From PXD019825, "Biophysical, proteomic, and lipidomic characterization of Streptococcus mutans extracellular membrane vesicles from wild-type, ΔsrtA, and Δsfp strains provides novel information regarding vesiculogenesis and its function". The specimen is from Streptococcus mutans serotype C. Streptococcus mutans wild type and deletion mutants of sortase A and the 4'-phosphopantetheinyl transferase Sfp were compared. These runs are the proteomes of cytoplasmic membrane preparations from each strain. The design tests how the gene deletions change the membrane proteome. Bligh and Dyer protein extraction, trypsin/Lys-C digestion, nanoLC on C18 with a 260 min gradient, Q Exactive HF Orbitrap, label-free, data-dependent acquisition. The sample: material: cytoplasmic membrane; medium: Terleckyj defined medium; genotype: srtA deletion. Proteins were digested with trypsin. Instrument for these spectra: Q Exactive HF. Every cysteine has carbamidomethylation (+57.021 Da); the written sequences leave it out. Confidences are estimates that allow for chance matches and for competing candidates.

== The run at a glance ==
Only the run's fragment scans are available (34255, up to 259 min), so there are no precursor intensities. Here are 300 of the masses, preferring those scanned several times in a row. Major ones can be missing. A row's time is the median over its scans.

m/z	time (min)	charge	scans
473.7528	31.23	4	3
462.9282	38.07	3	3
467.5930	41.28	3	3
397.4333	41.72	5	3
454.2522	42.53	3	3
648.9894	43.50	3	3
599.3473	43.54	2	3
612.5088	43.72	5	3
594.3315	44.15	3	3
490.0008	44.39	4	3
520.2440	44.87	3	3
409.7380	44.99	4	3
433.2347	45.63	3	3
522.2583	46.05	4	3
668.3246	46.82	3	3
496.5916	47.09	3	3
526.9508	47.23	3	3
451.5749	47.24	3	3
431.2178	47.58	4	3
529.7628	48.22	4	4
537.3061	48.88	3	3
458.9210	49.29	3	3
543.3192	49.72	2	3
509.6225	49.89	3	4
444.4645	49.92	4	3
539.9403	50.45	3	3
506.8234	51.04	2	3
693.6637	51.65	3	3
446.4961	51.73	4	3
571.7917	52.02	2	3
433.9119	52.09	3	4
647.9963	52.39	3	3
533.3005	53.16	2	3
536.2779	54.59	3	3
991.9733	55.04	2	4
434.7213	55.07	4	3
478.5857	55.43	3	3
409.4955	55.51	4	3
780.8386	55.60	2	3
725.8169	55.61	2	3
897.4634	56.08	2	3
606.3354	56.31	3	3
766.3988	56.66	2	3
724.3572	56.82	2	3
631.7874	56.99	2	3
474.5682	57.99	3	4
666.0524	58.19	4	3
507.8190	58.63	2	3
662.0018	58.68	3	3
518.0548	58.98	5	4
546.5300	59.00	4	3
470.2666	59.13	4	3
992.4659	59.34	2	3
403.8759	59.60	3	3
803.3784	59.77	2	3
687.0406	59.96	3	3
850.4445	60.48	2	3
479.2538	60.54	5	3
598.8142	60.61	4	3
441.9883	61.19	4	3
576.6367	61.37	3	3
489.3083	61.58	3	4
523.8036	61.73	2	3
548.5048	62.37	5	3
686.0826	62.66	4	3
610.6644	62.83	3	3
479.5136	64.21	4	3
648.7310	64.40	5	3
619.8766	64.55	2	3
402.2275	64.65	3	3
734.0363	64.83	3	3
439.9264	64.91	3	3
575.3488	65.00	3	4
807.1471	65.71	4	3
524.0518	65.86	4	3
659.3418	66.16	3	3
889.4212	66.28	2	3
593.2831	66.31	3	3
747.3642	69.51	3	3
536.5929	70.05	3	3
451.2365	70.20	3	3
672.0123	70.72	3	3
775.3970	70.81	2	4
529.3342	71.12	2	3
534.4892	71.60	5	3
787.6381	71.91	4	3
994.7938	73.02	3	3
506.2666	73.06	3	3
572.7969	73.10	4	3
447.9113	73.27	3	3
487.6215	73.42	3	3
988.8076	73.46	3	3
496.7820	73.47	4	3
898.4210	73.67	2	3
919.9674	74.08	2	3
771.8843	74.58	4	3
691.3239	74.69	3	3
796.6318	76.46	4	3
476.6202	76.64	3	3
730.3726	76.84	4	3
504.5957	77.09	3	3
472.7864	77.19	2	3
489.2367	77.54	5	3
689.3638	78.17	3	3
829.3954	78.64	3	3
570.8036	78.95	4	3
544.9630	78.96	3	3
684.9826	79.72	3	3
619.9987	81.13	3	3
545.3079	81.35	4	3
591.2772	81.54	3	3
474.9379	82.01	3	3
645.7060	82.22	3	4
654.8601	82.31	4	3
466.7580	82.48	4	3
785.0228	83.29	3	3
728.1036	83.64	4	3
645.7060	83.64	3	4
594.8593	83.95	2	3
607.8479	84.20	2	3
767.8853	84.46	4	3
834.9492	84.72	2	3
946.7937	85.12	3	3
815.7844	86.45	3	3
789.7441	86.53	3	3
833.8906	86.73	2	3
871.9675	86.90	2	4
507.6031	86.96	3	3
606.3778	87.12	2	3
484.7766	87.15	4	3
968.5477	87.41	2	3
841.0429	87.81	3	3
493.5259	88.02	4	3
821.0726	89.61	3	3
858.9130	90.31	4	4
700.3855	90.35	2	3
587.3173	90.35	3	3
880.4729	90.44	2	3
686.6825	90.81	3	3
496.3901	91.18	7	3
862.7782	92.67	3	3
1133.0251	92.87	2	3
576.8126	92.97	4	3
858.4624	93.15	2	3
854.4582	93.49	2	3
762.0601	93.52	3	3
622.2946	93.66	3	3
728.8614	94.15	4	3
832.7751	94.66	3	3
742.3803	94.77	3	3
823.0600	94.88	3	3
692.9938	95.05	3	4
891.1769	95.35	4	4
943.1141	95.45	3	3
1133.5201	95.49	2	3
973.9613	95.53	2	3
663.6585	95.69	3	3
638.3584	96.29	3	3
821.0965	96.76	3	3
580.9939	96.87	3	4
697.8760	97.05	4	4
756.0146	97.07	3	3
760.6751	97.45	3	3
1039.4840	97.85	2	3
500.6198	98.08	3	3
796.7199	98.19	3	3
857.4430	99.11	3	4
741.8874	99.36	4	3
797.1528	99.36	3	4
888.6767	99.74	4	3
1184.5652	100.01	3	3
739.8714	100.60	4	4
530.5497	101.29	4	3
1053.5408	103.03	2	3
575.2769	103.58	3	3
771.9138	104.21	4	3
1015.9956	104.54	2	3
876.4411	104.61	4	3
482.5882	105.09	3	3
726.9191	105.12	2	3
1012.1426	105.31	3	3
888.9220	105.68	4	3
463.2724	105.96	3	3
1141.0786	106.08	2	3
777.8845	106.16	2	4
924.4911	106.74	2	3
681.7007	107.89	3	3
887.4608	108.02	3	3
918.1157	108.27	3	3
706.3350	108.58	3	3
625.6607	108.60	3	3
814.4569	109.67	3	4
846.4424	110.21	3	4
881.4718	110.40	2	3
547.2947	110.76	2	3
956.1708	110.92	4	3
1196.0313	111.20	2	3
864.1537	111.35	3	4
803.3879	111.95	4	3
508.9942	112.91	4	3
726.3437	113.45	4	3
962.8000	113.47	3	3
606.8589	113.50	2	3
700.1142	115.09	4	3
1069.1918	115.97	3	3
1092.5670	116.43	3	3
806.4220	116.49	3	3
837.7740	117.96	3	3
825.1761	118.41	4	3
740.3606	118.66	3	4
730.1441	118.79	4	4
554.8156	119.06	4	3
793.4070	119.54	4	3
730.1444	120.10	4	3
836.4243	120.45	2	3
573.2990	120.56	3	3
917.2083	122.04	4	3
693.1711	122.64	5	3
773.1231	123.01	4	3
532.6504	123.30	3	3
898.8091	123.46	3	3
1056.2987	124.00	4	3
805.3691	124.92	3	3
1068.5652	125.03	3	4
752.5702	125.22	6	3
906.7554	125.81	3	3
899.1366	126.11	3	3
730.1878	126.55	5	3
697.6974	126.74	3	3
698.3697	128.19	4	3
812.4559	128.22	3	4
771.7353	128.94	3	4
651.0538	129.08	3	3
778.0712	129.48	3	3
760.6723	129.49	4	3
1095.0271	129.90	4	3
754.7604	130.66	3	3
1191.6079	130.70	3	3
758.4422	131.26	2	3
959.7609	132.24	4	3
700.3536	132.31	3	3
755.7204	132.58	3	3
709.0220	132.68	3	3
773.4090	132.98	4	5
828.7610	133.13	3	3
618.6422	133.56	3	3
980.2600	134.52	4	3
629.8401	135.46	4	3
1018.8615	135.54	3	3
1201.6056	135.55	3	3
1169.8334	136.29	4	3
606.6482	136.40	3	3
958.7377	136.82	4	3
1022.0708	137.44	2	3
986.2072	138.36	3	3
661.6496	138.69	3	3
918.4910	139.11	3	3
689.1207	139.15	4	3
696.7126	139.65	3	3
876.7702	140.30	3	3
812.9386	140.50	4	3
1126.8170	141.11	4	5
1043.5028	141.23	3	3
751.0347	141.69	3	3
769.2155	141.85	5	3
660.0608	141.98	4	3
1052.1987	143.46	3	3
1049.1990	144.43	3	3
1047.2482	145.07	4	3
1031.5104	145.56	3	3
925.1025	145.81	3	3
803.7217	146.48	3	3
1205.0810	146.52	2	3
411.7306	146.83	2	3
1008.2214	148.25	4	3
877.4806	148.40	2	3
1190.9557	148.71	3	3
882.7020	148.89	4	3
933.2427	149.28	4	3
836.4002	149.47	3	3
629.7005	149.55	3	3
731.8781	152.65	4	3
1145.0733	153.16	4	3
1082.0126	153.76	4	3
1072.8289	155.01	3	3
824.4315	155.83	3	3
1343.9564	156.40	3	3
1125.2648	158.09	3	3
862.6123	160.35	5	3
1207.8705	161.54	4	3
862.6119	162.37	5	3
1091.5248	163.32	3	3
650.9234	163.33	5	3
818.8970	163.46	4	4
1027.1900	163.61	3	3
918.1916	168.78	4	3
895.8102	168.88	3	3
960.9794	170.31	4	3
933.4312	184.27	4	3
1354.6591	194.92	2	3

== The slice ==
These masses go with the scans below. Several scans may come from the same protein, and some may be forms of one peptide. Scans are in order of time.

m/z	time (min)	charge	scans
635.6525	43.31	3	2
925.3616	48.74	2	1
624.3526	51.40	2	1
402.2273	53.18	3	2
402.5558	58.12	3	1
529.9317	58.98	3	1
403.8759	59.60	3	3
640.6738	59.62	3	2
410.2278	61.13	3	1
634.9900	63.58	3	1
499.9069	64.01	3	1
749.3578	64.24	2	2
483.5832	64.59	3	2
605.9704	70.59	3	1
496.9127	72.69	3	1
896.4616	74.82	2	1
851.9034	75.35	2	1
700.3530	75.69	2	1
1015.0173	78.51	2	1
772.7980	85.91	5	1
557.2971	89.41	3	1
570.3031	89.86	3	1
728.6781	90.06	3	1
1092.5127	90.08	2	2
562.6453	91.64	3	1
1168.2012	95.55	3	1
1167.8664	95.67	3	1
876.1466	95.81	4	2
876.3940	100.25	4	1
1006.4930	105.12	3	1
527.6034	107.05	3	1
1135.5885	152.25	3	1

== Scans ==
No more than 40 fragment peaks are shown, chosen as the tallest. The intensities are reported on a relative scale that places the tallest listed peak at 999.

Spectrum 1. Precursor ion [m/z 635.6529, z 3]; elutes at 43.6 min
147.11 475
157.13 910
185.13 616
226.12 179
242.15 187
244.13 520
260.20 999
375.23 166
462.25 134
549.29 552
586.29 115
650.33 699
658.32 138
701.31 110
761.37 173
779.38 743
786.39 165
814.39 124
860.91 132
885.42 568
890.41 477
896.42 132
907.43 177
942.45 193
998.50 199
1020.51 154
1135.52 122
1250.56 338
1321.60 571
Ranked matches: {"IAGVDKADDLQETSSDIK": "almost certain, 99%"}
Source protein: TcaA 4th domain-containing protein (SMU_502, Q8DVI6)
Explained peaks: 147.11 (y1); 157.13 (a2); 185.13 (b2); 242.15 (b3); 244.13 (internal DK); 260.20 (y2); 375.23 (y3); 462.25 (y4); 549.29 (y5); 650.33 (y6); 761.37 (y7-H2O); 779.38 (y7); 814.39 (b16-H2O^2); 860.91 (y16^2); 885.42 (b9); 890.41 (y8-NH3); 896.42 (y17^2); 907.43 (y8); 998.50 (b10); 1020.51 (y9); 1250.56 (y11); 1321.60 (y12)

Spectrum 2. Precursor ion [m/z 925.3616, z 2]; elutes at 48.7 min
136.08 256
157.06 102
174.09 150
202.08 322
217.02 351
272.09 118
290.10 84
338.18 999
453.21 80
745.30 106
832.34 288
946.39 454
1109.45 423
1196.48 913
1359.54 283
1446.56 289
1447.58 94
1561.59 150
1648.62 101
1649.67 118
Ranked matches: {"NSSDSYSYNSYEDYR": "almost certain, 99%"}
Source protein: TcaA 4th domain-containing protein (SMU_502, Q8DVI6)
Explained peaks: 136.08 (immonium Y); 174.09 (a2); 202.08 (b2); 272.09 (b3-NH3); 290.10 (internal SSD); 338.18 (y2); 453.21 (y3); 745.30 (y5); 832.34 (y6); 946.39 (y7); 1109.45 (y8); 1196.48 (y9); 1359.54 (y10); 1446.56 (y11); 1561.59 (y12); 1648.62 (y13)

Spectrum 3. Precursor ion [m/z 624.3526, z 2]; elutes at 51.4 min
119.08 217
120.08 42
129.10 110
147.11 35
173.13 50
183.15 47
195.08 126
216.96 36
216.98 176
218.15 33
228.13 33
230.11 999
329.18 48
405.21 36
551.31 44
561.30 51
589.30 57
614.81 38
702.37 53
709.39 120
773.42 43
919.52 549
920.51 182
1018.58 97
Ranked matches: {"TQVPISAGYLAK": "almost certain, 99%"}
Source protein: Transcription repressor NadR (IGS65_006215, A0AAX1K180)
Explained peaks: 129.10 (y1-H2O); 147.11 (y1); 218.15 (y2); 228.13 (internal QV); 230.11 (b2); 329.18 (b3); 405.21 (internal AGYL); 551.31 (y5); 589.30 (internal PISAGY); 709.39 (y7); 919.52 (y9); 1018.58 (y10)

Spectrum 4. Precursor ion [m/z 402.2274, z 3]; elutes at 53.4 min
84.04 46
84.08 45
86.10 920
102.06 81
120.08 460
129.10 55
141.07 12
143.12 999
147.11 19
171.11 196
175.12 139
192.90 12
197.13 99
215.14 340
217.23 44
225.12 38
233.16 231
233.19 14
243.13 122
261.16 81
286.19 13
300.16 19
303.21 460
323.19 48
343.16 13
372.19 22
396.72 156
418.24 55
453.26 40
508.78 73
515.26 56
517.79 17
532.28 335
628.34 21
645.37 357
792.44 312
Ranked matches: {"GLELFINDKR": "almost certain, 99%"}
Source protein: TcaA 4th domain-containing protein (SMU_502, Q8DVI6)
Explained peaks: 84.04 (immonium E-H2O); 84.08 (immonium K-NH3); 86.10 (immonium L/I); 102.06 (immonium E); 120.08 (immonium F); 143.12 (a2); 171.11 (b2); 175.12 (y1); 215.14 (internal LE-CO); 225.12 (internal LE-H2O); 233.16 (internal LF-CO); 243.13 (internal LE); 261.16 (internal LF); 286.19 (y2-NH3); 300.16 (b3); 303.21 (y2); 323.19 (y5^2); 343.16 (internal IND); 396.72 (y6^2); 418.24 (y3); 453.26 (y7^2); 508.78 (y8-H2O^2); 515.26 (y4-NH3); 517.79 (y8^2); 532.28 (y4); 628.34 (y5-NH3); 645.37 (y5); 792.44 (y6)

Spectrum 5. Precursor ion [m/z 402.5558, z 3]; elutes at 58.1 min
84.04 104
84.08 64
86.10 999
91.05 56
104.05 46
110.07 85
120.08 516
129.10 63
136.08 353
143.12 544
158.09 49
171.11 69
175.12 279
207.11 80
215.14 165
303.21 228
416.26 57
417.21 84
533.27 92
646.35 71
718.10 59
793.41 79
Against scan 4, the neutral mass is about 0.99 Da heavier. The peaks in common include that scan's b2, y1 and y2. Shifted by that mass: scan 4's y4 to 533.27, y5 to 646.35, y6 to 793.41.
Ranked matches: {"GLELFIN[Deamidated]DKR": "highly likely, 95%"}
Source protein: TcaA 4th domain-containing protein (SMU_502, Q8DVI6)
Explained peaks: 84.04 (immonium E-H2O); 84.08 (immonium K-NH3); 86.10 (immonium L/I); 120.08 (immonium F); 143.12 (a2); 158.09 (y1-NH3); 171.11 (b2); 175.12 (y1); 303.21 (y2); 533.27 (y4); 646.35 (y5); 793.41 (y6)

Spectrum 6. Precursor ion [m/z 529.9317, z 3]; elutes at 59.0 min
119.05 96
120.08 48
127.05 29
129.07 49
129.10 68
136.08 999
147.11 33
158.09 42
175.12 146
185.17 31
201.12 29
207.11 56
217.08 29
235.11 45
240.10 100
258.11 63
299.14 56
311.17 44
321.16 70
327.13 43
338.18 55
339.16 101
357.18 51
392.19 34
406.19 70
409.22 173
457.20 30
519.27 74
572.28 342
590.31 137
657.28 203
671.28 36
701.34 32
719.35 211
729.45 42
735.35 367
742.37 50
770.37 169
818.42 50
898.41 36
Ranked matches: not identified
A peptide near this m/z would explain some peaks: EQVMNSYYYAYR, 3+, precursor 529.57. Ions: 175.12 (y1); 258.11 (b2); 338.18 (y2); 357.18 (b3); 409.22 (y3); 572.28 (y4); 735.35 (y5); 898.41 (y6)

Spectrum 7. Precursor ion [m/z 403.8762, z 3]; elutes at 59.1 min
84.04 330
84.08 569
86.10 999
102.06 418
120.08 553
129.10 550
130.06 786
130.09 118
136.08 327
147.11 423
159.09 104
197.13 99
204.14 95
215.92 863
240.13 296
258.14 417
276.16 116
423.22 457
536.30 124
Ranked matches: {"EKWTELFEK": "almost certain, 99%"}
Source protein: TcaA 4th domain-containing protein (SMU_502, Q8DVI6)
Explained peaks: 84.04 (immonium E-H2O); 84.08 (immonium K-NH3); 86.10 (immonium L/I); 102.06 (a1); 120.08 (immonium F); 129.10 (y1-H2O); 130.09 (y1-NH3); 147.11 (y1); 159.09 (immonium W); 240.13 (b2-H2O); 258.14 (b2); 276.16 (y2); 423.22 (y3); 536.30 (y4)

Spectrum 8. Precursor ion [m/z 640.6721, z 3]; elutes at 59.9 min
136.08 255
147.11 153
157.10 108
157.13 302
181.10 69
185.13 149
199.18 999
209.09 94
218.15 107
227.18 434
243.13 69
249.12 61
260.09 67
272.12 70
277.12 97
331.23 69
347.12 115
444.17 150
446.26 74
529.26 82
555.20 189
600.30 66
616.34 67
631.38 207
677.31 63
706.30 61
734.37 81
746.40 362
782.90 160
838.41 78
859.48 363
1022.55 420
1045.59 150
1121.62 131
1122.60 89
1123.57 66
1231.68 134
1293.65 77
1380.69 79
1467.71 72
Ranked matches: {"ALEFEVWSDTEKPIKK": "more likely than not, 80%", "LIEPSSGDVYINGKDIAK picked at isotope +1": "less likely, 5%"}
The fragments do not clearly separate these candidates.
Source protein: TcaA 4th domain-containing protein (SMU_502, Q8DVI6), if the peptide is right
Explained peaks (top candidate): 147.11 (y1); 157.13 (a2); 185.13 (b2); 616.34 (y10^2); 1045.59 (y9); 1231.68 (y10)

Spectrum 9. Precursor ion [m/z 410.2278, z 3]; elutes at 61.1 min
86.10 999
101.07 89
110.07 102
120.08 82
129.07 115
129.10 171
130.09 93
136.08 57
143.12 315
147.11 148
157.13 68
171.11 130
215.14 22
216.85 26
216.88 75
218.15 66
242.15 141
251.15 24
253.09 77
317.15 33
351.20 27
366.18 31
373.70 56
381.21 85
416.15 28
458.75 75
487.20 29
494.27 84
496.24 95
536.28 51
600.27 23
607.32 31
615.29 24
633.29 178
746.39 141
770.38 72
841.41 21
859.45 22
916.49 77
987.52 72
Ranked matches: {"AGLAGLLHDYAK": "almost certain, 99%"}
Source protein: bis(5'-nucleosyl)-tetraphosphatase (symmetrical) (yqeK, A0AAX1K272)
Explained peaks: 86.10 (immonium L/I); 101.07 (a2); 110.07 (immonium H); 129.07 (b2); 129.10 (y1-H2O); 130.09 (y1-NH3); 136.08 (immonium Y); 143.12 (internal GL-CO); 147.11 (y1); 171.11 (internal GL); 218.15 (y2); 242.15 (b3); 251.15 (internal LH); 253.09 (internal HD); 317.15 (y5^2); 366.18 (internal LHD); 373.70 (y6^2); 381.21 (y3); 416.15 (internal HDY); 458.75 (y8^2); 494.27 (y9^2); 496.24 (y4); 615.29 (y5-H2O); 633.29 (y5); 746.39 (y6); 916.49 (y8); 987.52 (y9)

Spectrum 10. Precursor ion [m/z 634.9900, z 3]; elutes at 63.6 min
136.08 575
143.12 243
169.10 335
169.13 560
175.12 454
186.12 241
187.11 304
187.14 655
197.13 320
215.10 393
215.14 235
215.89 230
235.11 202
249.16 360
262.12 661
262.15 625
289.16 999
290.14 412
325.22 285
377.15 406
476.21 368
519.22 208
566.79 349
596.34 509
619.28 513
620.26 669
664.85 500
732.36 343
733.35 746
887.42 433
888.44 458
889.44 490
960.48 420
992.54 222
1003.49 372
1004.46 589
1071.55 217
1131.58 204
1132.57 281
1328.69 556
Ranked matches: no peptide assigned

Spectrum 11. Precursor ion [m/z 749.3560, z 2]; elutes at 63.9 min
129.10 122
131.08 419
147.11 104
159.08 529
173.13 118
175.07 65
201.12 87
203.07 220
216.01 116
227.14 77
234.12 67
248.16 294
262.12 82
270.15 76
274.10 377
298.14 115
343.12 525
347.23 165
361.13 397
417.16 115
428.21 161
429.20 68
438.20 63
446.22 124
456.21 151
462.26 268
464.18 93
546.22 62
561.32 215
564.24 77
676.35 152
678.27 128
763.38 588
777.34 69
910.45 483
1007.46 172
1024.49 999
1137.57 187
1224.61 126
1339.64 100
Ranked matches: {"SADSINFSDVDVTK": "almost certain, 99%"}
Source protein: TcaA 4th domain-containing protein (SMU_502, Q8DVI6)
Explained peaks: 129.10 (y1-H2O); 131.08 (a2); 147.11 (y1); 159.08 (b2); 173.13 (internal SI-CO); 175.07 (internal DS-CO); 201.12 (internal SI); 203.07 (internal DS); 234.12 (internal NF-CO); 248.16 (y2); 262.12 (internal NF); 274.10 (b3); 343.12 (b4-H2O); 347.23 (y3); 361.13 (b4); 417.16 (internal SDVD); 456.21 (b5-H2O); 462.26 (y4); 464.18 (internal NFSD); 561.32 (y5); 676.35 (y6); 763.38 (y7); 910.45 (y8); 1007.46 (y9-NH3); 1024.49 (y9); 1137.57 (y10); 1224.61 (y11); 1339.64 (y12)

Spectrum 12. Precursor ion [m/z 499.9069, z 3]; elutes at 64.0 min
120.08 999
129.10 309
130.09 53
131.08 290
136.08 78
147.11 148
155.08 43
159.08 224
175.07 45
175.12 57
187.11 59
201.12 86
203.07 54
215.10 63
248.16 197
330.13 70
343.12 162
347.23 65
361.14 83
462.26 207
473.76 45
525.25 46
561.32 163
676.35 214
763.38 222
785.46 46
Same neutral mass as scan 11, in a different charge state and at about the same time. Shared peaks include that scan's b4, y1, y2, y3, y4, y5, y6 and y7.
Ranked matches: {"SADSINFSDVDVTK": "almost certain, 99%"}
Source protein: TcaA 4th domain-containing protein (SMU_502, Q8DVI6)
Explained peaks: 120.08 (immonium F); 129.10 (y1-H2O); 130.09 (y1-NH3); 131.08 (a2); 147.11 (y1); 159.08 (b2); 175.07 (internal DS-CO); 187.11 (internal DV-CO); 201.12 (internal SI); 203.07 (internal DS); 215.10 (internal DV); 248.16 (y2); 330.13 (internal DVD); 343.12 (b4-H2O); 347.23 (y3); 361.14 (b4); 462.26 (y4); 561.32 (y5); 676.35 (y6); 763.38 (y7)

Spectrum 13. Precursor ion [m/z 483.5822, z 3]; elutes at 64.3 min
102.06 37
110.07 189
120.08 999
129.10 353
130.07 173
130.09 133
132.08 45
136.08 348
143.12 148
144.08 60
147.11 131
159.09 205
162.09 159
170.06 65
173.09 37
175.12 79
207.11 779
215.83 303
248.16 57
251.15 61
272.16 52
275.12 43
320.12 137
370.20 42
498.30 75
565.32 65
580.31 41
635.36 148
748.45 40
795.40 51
Ranked matches: {"SFDGFFLHHLTK": "highly likely, 90%"}
Source protein: Rqc2 homolog RqcH (rqcH, A0AAX1K3R5)
Explained peaks: 110.07 (immonium H); 120.08 (immonium F); 129.10 (y1-H2O); 130.09 (y1-NH3); 147.11 (y1); 207.11 (a2); 248.16 (y2); 251.15 (internal LH); 275.12 (internal HH); 320.12 (internal FDG); 498.30 (y4); 635.36 (y5); 748.45 (y6)

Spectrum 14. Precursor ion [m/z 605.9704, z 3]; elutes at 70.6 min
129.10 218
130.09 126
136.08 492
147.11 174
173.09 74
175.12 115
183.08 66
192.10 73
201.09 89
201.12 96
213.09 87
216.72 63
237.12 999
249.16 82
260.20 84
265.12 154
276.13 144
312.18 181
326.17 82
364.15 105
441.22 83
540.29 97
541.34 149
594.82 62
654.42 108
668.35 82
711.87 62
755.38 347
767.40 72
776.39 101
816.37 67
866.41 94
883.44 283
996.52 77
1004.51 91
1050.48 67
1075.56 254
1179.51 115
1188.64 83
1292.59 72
Ranked matches: {"TYEAYIAMNRDDLLK": "almost certain, 99%"}
Source protein: bis(5'-nucleosyl)-tetraphosphatase (symmetrical) (yqeK, A0AAX1K272)
Explained peaks: 129.10 (y1-H2O); 130.09 (y1-NH3); 136.08 (immonium Y); 147.11 (y1); 173.09 (internal EA-CO); 183.08 (internal EA-H2O); 201.09 (internal EA); 237.12 (a2); 260.20 (y2); 265.12 (b2); 364.15 (internal YEA); 594.82 (y10^2); 711.87 (y12^2); 776.39 (y13^2); 1004.51 (y8); 1075.56 (y9); 1188.64 (y10)

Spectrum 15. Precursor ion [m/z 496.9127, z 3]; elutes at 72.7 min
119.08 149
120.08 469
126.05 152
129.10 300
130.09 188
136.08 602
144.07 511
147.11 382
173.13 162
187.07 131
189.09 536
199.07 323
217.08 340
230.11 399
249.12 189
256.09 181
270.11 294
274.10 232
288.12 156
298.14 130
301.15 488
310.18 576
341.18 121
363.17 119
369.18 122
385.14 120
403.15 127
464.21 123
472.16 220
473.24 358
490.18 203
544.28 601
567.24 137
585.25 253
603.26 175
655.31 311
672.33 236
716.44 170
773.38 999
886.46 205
Ranked matches: {"DTADSLITQAYYK": "almost certain, 99%"}
Source protein: TcaA 4th domain-containing protein (SMU_502, Q8DVI6)
Explained peaks: 129.10 (y1-H2O); 130.09 (y1-NH3); 136.08 (immonium Y); 147.11 (y1); 187.07 (internal AD); 189.09 (a2); 199.07 (b2-H2O); 217.08 (b2); 230.11 (internal TQ); 256.09 (internal ADS-H2O); 270.11 (b3-H2O); 274.10 (internal ADS); 288.12 (b3); 301.15 (internal TQA); 310.18 (y2); 363.17 (internal QAY); 385.14 (b4-H2O); 403.15 (b4); 464.21 (internal TQAY); 472.16 (b5-H2O); 473.24 (y3); 490.18 (b5); 544.28 (y4); 585.25 (b6-H2O); 603.26 (b6); 655.31 (y5-NH3); 672.33 (y5); 773.38 (y6); 886.46 (y7)

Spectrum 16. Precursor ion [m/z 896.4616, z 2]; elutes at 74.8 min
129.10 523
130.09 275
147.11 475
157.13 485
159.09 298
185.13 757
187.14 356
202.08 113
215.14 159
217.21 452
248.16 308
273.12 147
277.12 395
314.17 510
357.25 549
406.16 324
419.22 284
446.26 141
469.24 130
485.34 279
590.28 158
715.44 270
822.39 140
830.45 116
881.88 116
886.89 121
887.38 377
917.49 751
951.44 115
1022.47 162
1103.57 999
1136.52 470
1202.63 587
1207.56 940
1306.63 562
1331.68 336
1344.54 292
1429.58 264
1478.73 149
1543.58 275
Ranked matches: {"ALEFEVWSDTEKPIK": "almost certain, 99%"}
Source protein: TcaA 4th domain-containing protein (SMU_502, Q8DVI6)
Explained peaks: 129.10 (y1-H2O); 130.09 (y1-NH3); 147.11 (y1); 157.13 (a2); 159.09 (immonium W); 185.13 (b2); 277.12 (internal EF); 314.17 (b3); 357.25 (y3); 406.16 (internal EFE); 485.34 (y4); 590.28 (b5); 715.44 (y6); 830.45 (y7); 917.49 (y8); 1103.57 (y9); 1202.63 (y10); 1331.68 (y11); 1478.73 (y12)

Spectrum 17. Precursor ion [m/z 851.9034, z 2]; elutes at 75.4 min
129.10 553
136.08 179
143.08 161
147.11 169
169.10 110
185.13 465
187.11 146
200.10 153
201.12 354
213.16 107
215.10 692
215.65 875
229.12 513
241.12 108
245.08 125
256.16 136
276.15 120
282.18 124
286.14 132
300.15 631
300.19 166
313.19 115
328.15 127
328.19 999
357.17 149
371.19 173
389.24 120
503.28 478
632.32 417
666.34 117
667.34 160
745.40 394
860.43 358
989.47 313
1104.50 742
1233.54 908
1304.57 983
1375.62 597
Ranked matches: {"VDLAAEDEDIENLEK": "almost certain, 99%"}
Source protein: Flavodoxin (IGS65_001860, A0AAX1K3W4)
Explained peaks: 129.10 (y1-H2O); 143.08 (internal AA); 147.11 (y1); 185.13 (internal LA); 187.11 (a2); 201.12 (internal DL-CO); 215.10 (b2); 229.12 (internal DL); 245.08 (internal ED); 256.16 (internal LAA); 276.15 (y2); 300.15 (internal DLA); 300.19 (a3); 328.19 (b3); 357.17 (internal IEN); 371.19 (internal DLAA); 389.24 (y3); 503.28 (y4); 632.32 (y5); 745.40 (y6); 860.43 (y7); 989.47 (y8); 1104.50 (y9); 1233.54 (y10); 1304.57 (y11); 1375.62 (y12)

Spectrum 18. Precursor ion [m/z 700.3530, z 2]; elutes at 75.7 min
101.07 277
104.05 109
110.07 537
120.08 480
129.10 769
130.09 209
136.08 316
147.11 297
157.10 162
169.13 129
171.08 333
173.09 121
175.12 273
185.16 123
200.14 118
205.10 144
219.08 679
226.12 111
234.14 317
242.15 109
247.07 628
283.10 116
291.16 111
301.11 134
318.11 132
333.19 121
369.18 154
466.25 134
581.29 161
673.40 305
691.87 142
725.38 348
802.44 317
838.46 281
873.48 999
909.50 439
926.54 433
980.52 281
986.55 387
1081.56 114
Ranked matches: {"DMATAALSGYAISK picked at isotope +1": "almost certain, 99%"}
Source protein: Dihydropteroate synthase (folP, G8B3J5)
Explained peaks: 104.05 (immonium M); 129.10 (y1-H2O); 130.09 (y1-NH3); 136.08 (immonium Y); 147.11 (y1); 219.08 (a2); 234.14 (y2); 247.07 (b2); 318.11 (b3); 725.38 (y7); 838.46 (y8); 909.50 (y9); 980.52 (y10); 1081.56 (y11)

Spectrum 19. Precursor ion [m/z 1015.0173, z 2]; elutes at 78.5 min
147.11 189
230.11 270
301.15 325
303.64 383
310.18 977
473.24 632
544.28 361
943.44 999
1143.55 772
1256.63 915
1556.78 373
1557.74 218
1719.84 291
Against scan 15, the neutral mass is about 540.30 Da heavier. Recurring here: that scan's y1, y2, y3 and y4. Shifted by that mass: that scan's b4 to 943.44 (b9 here), b6 to 1143.55 (b11 here).
Ranked matches: {"GVLDRDTADSLITQAYYK": "highly likely, 90%"}
Source protein: TcaA 4th domain-containing protein (SMU_502, Q8DVI6)
Explained peaks: 147.11 (y1); 230.11 (internal TQ); 301.15 (internal TQA); 310.18 (y2); 473.24 (y3); 544.28 (y4); 943.44 (b9); 1143.55 (b11); 1256.63 (b12); 1556.78 (b15); 1719.84 (b16)

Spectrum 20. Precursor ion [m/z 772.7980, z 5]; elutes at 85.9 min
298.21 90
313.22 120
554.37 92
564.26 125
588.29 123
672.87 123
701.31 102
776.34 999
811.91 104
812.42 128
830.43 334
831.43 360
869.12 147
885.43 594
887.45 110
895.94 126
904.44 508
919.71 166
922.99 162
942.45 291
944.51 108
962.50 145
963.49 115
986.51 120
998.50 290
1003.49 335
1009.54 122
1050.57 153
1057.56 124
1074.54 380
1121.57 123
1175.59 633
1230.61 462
Ranked matches: {"IAGVDKADDLQETSSDIKQAILGNSITAVKPDNESSK picked at isotope +2": "highly likely, 85%"}
Source protein: TcaA 4th domain-containing protein (SMU_502, Q8DVI6)
Explained peaks: 298.21 (internal AIL); 564.26 (y5); 776.34 (y7); 830.43 (y16^2); 885.43 (b9); 904.44 (y8); 986.51 (y19^2); 998.50 (b10); 1003.49 (y9); 1050.57 (y20^2); 1074.54 (y10); 1175.59 (y11)

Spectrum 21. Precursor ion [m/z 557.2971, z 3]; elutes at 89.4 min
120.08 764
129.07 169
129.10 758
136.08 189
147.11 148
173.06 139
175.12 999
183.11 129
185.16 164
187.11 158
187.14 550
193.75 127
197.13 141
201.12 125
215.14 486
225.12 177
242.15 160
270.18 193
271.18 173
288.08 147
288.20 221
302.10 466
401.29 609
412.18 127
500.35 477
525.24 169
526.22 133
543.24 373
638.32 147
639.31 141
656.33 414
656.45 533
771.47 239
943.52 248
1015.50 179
Ranked matches: {"IQEDLGLQDQEILR": "highly likely, 90%"}
Source protein: bis(5'-nucleosyl)-tetraphosphatase (symmetrical) (yqeK, A0AAX1K272)
Explained peaks: 175.12 (y1); 225.12 (b2-NH3); 242.15 (b2); 271.18 (y2-NH3); 288.20 (y2); 401.29 (y3); 639.31 (b6-NH3); 656.33 (b6)

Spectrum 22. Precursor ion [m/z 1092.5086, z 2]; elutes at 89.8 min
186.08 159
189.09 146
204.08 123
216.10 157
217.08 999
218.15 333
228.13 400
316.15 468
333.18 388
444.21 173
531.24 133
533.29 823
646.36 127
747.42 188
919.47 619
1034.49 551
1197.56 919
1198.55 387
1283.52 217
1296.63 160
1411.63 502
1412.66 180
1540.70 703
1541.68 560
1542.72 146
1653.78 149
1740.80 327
Ranked matches: {"SEVQSIEDVYDGDTISLDAK": "almost certain, 99%"}
Source protein: TcaA 4th domain-containing protein (SMU_502, Q8DVI6)
Explained peaks: 189.09 (a2); 216.10 (internal QS); 217.08 (b2); 218.15 (y2); 228.13 (internal VQ); 316.15 (b3); 333.18 (y3); 444.21 (b4); 531.24 (b5); 533.29 (y5); 646.36 (y6); 747.42 (y7); 919.47 (y9); 1034.49 (y10); 1197.56 (y11); 1296.63 (y12); 1411.63 (y13); 1540.70 (y14); 1653.78 (y15); 1740.80 (y16)

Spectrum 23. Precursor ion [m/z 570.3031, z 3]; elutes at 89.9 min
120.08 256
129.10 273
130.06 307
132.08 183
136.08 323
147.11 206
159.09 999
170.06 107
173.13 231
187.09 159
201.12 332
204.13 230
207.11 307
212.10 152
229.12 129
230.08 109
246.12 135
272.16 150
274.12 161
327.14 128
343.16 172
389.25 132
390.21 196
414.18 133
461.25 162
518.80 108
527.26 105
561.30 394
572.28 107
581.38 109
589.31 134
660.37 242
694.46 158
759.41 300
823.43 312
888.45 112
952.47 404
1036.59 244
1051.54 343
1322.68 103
Ranked matches: {"LSWSALVEYVGDNKK": "almost certain, 99%"}
Source protein: TcaA 4th domain-containing protein (SMU_502, Q8DVI6)
Explained peaks: 129.10 (y1-H2O); 136.08 (immonium Y); 147.11 (y1); 159.09 (immonium W); 173.13 (a2); 201.12 (b2); 229.12 (internal VE); 230.08 (internal DN); 246.12 (internal SW-CO); 272.16 (internal SAL); 274.12 (internal SW); 389.25 (y3); 527.26 (b5-H2O); 561.30 (y5); 660.37 (y6); 823.43 (y7); 952.47 (y8); 1051.54 (y9); 1322.68 (y12)
Looks chimeric with: SFNQSAWEGLQAWGK, 3+, precursor 570.27. Ions: 204.13 (y2); 390.21 (y3); 461.25 (y4); 589.31 (y5); 759.41 (y7); 888.45 (y8)

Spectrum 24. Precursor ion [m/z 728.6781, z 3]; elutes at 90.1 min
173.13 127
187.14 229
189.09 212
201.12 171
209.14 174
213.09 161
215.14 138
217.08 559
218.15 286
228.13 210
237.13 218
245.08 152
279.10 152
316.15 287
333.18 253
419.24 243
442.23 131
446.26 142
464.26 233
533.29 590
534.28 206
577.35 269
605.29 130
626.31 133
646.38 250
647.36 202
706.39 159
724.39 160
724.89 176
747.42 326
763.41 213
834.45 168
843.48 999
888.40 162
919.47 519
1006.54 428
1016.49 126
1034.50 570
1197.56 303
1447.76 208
Same neutral mass as scan 22, in a different charge state and at about the same time. Shared peaks include scan 22's y2, y3, y5, y6, y7, y9, y10 and y11.
Ranked matches: {"SEVQSIEDVYDGDTISLDAK": "almost certain, 99%"}
Source protein: TcaA 4th domain-containing protein (SMU_502, Q8DVI6)
Explained peaks: 187.14 (internal TI-CO); 189.09 (a2); 201.12 (y2-NH3); 215.14 (internal TI); 217.08 (b2); 218.15 (y2); 228.13 (internal VQ); 245.08 (internal ED); 279.10 (internal YD); 316.15 (b3); 333.18 (y3); 446.26 (y4); 533.29 (y5); 626.31 (b6-H2O); 646.38 (y6); 747.42 (y7); 888.40 (b8); 919.47 (y9); 1016.49 (y10-H2O); 1034.50 (y10); 1197.56 (y11)
Looks chimeric with: HVLNLEGANSAELDPDTKYPVIDIMR, 4+, precursor 728.37. Ions: 237.13 (b2); 419.24 (y3); 464.26 (b4); 577.35 (b5); 706.39 (b6); 763.41 (b7); 834.45 (b8); 843.48 (y7); 1006.54 (y8); 1447.76 (y12)

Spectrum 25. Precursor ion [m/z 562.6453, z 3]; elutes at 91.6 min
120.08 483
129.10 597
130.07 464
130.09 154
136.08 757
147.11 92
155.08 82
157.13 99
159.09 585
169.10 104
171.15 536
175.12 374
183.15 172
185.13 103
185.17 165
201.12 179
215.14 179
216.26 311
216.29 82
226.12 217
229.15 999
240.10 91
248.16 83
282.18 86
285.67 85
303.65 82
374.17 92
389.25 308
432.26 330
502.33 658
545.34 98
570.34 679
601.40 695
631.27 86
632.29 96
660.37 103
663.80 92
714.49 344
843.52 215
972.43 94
Ranked matches: {"VNQPFEQELVLTIR": "highly likely, 90%"}
Source protein: Rqc2 homolog RqcH (rqcH, A0AAX1K3R5)
Explained peaks: 120.08 (immonium F); 175.12 (y1); 374.17 (internal PFE); 389.25 (y3); 502.33 (y4); 601.40 (y5); 631.27 (internal PFEQE); 714.49 (y6); 843.52 (y7); 972.43 (b8)

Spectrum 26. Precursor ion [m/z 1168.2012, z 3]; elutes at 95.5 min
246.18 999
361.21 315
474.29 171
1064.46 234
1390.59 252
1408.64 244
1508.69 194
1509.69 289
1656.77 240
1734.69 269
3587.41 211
Ranked matches: {"LDSYASSHTTPDDLDDIFTSGNHN[Deamidated]NFYLDVK": "less likely, 20%", "LDSYASSHTTPDDLDDIFTSGN[Deamidated]HNNFYLDVK": "less likely, 20%", "LDSYASSHTTPDDLDDIFTSGNHNN[Deamidated]FYLDVK": "less likely, 20%"}
Source protein: TcaA 4th domain-containing protein (SMU_502, Q8DVI6), if the peptide is right
Explained peaks (top candidate): 246.18 (y2); 361.21 (y3); 474.29 (y4); 1408.64 (y12); 1509.69 (y13); 1656.77 (y14)

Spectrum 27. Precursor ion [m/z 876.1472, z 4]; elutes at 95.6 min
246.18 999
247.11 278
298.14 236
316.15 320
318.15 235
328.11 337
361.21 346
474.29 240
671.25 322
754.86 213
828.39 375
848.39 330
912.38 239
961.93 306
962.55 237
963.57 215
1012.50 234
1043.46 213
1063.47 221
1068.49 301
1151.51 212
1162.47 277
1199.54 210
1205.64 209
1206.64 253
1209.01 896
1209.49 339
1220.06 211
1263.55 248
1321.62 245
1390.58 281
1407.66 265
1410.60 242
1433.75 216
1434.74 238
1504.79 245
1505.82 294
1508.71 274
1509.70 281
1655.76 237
Ranked matches: {"LDSYASSHTTPDDLDDIFTSGNHNNFYLDVK": "highly likely, 90%"}
Source protein: TcaA 4th domain-containing protein (SMU_502, Q8DVI6)
Explained peaks: 246.18 (y2); 298.14 (b3-H2O); 316.15 (b3); 328.11 (internal PDD); 361.21 (y3); 474.29 (y4); 671.25 (internal PDDLDD); 754.86 (y13^2); 828.39 (y14^2); 1012.50 (y8); 1063.47 (b10); 1220.06 (y21^2); 1390.58 (b13); 1407.66 (y12); 1508.71 (y13); 1655.76 (y14)

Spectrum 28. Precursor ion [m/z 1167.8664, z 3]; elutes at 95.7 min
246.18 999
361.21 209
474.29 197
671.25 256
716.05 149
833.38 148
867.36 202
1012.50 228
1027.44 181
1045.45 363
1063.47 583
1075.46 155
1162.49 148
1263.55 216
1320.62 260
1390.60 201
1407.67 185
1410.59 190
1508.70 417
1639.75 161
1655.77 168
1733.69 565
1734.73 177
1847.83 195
The same neutral mass as scan 27, in a different charge state and at about the same time. Recurring here: scan 27's b10, y2, y3, y4, y8, y12, y13 and y14.
Ranked matches: {"LDSYASSHTTPDDLDDIFTSGNHNNFYLDVK": "highly likely, 90%"}
Source protein: TcaA 4th domain-containing protein (SMU_502, Q8DVI6)
Explained peaks: 246.18 (y2); 361.21 (y3); 474.29 (y4); 671.25 (internal PDDLDD); 867.36 (b16^2); 1012.50 (y8); 1045.45 (b10-H2O); 1063.47 (b10); 1320.62 (y11); 1407.67 (y12); 1508.70 (y13); 1655.77 (y14); 1733.69 (b16)

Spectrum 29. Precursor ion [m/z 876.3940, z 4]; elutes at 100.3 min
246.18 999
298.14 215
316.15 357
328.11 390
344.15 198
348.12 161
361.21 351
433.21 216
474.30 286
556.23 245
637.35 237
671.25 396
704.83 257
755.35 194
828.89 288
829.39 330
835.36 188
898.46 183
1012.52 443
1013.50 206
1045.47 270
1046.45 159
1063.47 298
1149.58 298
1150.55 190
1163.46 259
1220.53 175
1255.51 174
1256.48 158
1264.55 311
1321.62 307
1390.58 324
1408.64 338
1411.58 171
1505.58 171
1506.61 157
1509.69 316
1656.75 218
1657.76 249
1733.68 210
Relative to scan 28, the neutral mass is about 0.97 Da heavier. The peaks in common include scan 28's b10, b16, y2, y3 and y4. Moved by the same mass: scan 28's y12 to 1408.64, y13 to 1509.69, y14 to 1656.75.
Ranked matches: {"LDSYASSHTTPDDLDDIFTSGNHN[Deamidated]NFYLDVK": "more likely than not, 75%", "LDSYASSHTTPDDLDDIFTSGN[Deamidated]HNNFYLDVK": "less likely, 20%"}
Positional isomers that this scan does not fully resolve.
Source protein: TcaA 4th domain-containing protein (SMU_502, Q8DVI6)
Explained peaks (top candidate): 246.18 (y2); 298.14 (b3-H2O); 316.15 (b3); 328.11 (internal PDD); 344.15 (internal DDL); 361.21 (y3); 474.30 (y4); 556.23 (internal PDDLD); 637.35 (y5); 671.25 (internal PDDLDD); 704.83 (y12^2); 755.35 (y13^2); 828.89 (y14^2); 829.39 (y14^2+i); 898.46 (y7); 1013.50 (y8); 1045.47 (b10-H2O); 1063.47 (b10); 1150.55 (y9); 1220.53 (y21^2); 1321.62 (y11); 1390.58 (b13); 1408.64 (y12); 1506.61 (b27-NH3^2); 1509.69 (y13); 1656.75 (y14); 1657.76 (y14+i); 1733.68 (b16)

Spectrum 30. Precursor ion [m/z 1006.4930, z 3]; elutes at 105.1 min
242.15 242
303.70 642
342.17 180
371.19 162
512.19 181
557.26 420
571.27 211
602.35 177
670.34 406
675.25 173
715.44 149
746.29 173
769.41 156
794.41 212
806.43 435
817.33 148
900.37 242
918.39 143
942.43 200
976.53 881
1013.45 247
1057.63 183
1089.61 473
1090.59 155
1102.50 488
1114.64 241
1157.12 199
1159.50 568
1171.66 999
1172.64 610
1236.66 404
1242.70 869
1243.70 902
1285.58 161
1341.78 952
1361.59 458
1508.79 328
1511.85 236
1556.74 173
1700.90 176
Ranked matches: no confident match

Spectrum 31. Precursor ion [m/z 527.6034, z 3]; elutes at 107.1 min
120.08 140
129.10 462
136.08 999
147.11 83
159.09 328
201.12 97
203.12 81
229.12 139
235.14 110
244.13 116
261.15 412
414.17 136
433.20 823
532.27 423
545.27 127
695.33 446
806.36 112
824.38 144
Compared with scan 23, the neutral mass is about 128.10 Da lighter. Shared peaks include that scan's b2 and y1. Moved by the same mass: scan 23's y3 to 261.15 (y2 here), y5 to 433.20 (y4 here), y6 to 532.27 (y5 here), y7 to 695.33 (y6 here), y8 to 824.38 (y7 here).
Ranked matches: {"LSWSALVEYVGDNK": "almost certain, 99%"}
Source protein: TcaA 4th domain-containing protein (SMU_502, Q8DVI6)
Explained peaks: 129.10 (y1-H2O); 136.08 (immonium Y); 147.11 (y1); 159.09 (immonium W); 201.12 (b2); 229.12 (internal VE); 244.13 (y2-NH3); 261.15 (y2); 433.20 (y4); 532.27 (y5); 545.27 (b5); 695.33 (y6); 806.36 (y7-H2O); 824.38 (y7)

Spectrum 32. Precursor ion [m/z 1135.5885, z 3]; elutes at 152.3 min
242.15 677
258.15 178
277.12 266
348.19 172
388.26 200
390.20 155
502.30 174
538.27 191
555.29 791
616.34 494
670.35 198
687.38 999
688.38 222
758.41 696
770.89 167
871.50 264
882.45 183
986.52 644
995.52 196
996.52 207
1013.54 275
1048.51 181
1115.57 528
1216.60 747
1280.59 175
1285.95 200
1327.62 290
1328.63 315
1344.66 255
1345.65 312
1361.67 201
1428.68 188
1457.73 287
Ranked matches: {"IQAQNPFTISDETLFEILQTEDLAANNLQK": "highly likely, 90%"}
Source protein: Rqc2 homolog RqcH (rqcH, A0AAX1K3R5)
Explained peaks: 242.15 (b2); 258.15 (y2-NH3); 277.12 (internal FE); 388.26 (y3); 390.20 (internal LFE); 502.30 (y4); 538.27 (b5-NH3); 555.29 (b5); 616.34 (y5); 670.35 (y6-NH3); 687.38 (y6); 758.41 (y7); 871.50 (y8); 882.45 (b8-H2O); 986.52 (y9); 995.52 (b9-H2O); 996.52 (b9-NH3); 1013.54 (b9); 1115.57 (y10); 1216.60 (y11); 1327.62 (b12-NH3)

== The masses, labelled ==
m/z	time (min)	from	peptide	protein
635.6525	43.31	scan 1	IAGVDKADDLQETSSDIK	TcaA 4th domain-containing protein (Q8DVI6)
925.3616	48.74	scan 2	NSSDSYSYNSYEDYR	TcaA 4th domain-containing protein (Q8DVI6)
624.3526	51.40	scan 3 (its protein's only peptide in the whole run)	TQVPISAGYLAK	Transcription repressor NadR (A0AAX1K180) (rests on one peptide)
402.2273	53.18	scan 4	GLELFINDKR	TcaA 4th domain-containing protein (Q8DVI6)
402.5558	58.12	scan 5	GLELFIN[Deamidated]DKR	TcaA 4th domain-containing protein (Q8DVI6)
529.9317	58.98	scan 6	unassigned	-
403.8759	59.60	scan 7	EKWTELFEK	TcaA 4th domain-containing protein (Q8DVI6)
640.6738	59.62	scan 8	ALEFEVWSDTEKPIKK (uncertain)	TcaA 4th domain-containing protein (Q8DVI6), if the peptide is right
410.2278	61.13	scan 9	AGLAGLLHDYAK	yqeK
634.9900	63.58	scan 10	unassigned	-
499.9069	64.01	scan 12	SADSINFSDVDVTK	TcaA 4th domain-containing protein (Q8DVI6)
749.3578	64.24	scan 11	SADSINFSDVDVTK	TcaA 4th domain-containing protein (Q8DVI6)
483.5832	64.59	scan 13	SFDGFFLHHLTK	rqcH
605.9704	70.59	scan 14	TYEAYIAMNRDDLLK	yqeK
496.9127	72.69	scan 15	DTADSLITQAYYK	TcaA 4th domain-containing protein (Q8DVI6)
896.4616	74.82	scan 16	ALEFEVWSDTEKPIK	TcaA 4th domain-containing protein (Q8DVI6)
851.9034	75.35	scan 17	VDLAAEDEDIENLEK	Flavodoxin (A0AAX1K3W4)
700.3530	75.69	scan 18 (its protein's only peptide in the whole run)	DMATAALSGYAISK picked at isotope +1	folP (rests on one peptide)
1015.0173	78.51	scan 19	GVLDRDTADSLITQAYYK	TcaA 4th domain-containing protein (Q8DVI6)
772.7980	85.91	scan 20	IAGVDKADDLQETSSDIKQAILGNSITAVKPDNESSK picked at isotope +2	TcaA 4th domain-containing protein (Q8DVI6)
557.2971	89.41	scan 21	IQEDLGLQDQEILR	yqeK
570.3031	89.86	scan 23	LSWSALVEYVGDNKK	TcaA 4th domain-containing protein (Q8DVI6)
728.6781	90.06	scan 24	SEVQSIEDVYDGDTISLDAK	TcaA 4th domain-containing protein (Q8DVI6)
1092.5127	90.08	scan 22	SEVQSIEDVYDGDTISLDAK	TcaA 4th domain-containing protein (Q8DVI6)
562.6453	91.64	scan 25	VNQPFEQELVLTIR	rqcH
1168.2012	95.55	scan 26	LDSYASSHTTPDDLDDIFTSGNHN[Deamidated]NFYLDVK (only a guess)	TcaA 4th domain-containing protein (Q8DVI6), if the peptide is right
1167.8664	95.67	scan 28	LDSYASSHTTPDDLDDIFTSGNHNNFYLDVK	TcaA 4th domain-containing protein (Q8DVI6)
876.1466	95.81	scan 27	LDSYASSHTTPDDLDDIFTSGNHNNFYLDVK	TcaA 4th domain-containing protein (Q8DVI6)
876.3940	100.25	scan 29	LDSYASSHTTPDDLDDIFTSGNHN[Deamidated]NFYLDVK (site uncertain)	TcaA 4th domain-containing protein (Q8DVI6)
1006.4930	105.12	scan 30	unassigned	-
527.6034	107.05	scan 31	LSWSALVEYVGDNK	TcaA 4th domain-containing protein (Q8DVI6)
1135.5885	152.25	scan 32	IQAQNPFTISDETLFEILQTEDLAANNLQK	rqcH

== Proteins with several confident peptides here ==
- Scans 1, 2, 4, 5, 7, 11, 12, 15, 16, 19, 20, 22, 23, 24, 27, 28, 29 and 31: 13 peptides of TcaA 4th domain-containing protein (SMU_502, Q8DVI6). These scans cover residues 5-13, 40-76, 197-211, 268-277, 387-455, 469-482 and 519-548 of its 566 residues. Scans 8 and 26 may belong here too.
- Scans 9, 14 and 21: 3 peptides of bis(5'-nucleosyl)-tetraphosphatase (symmetrical) (yqeK, A0AAX1K272). These scans cover residues 2-16, 51-62 and 99-112 of its 197 residues.
- Scans 13, 25 and 32: 3 peptides of Rqc2 homolog RqcH (rqcH, A0AAX1K3R5). These scans cover residues 2-13, 27-40 and 168-197 of its 549 residues.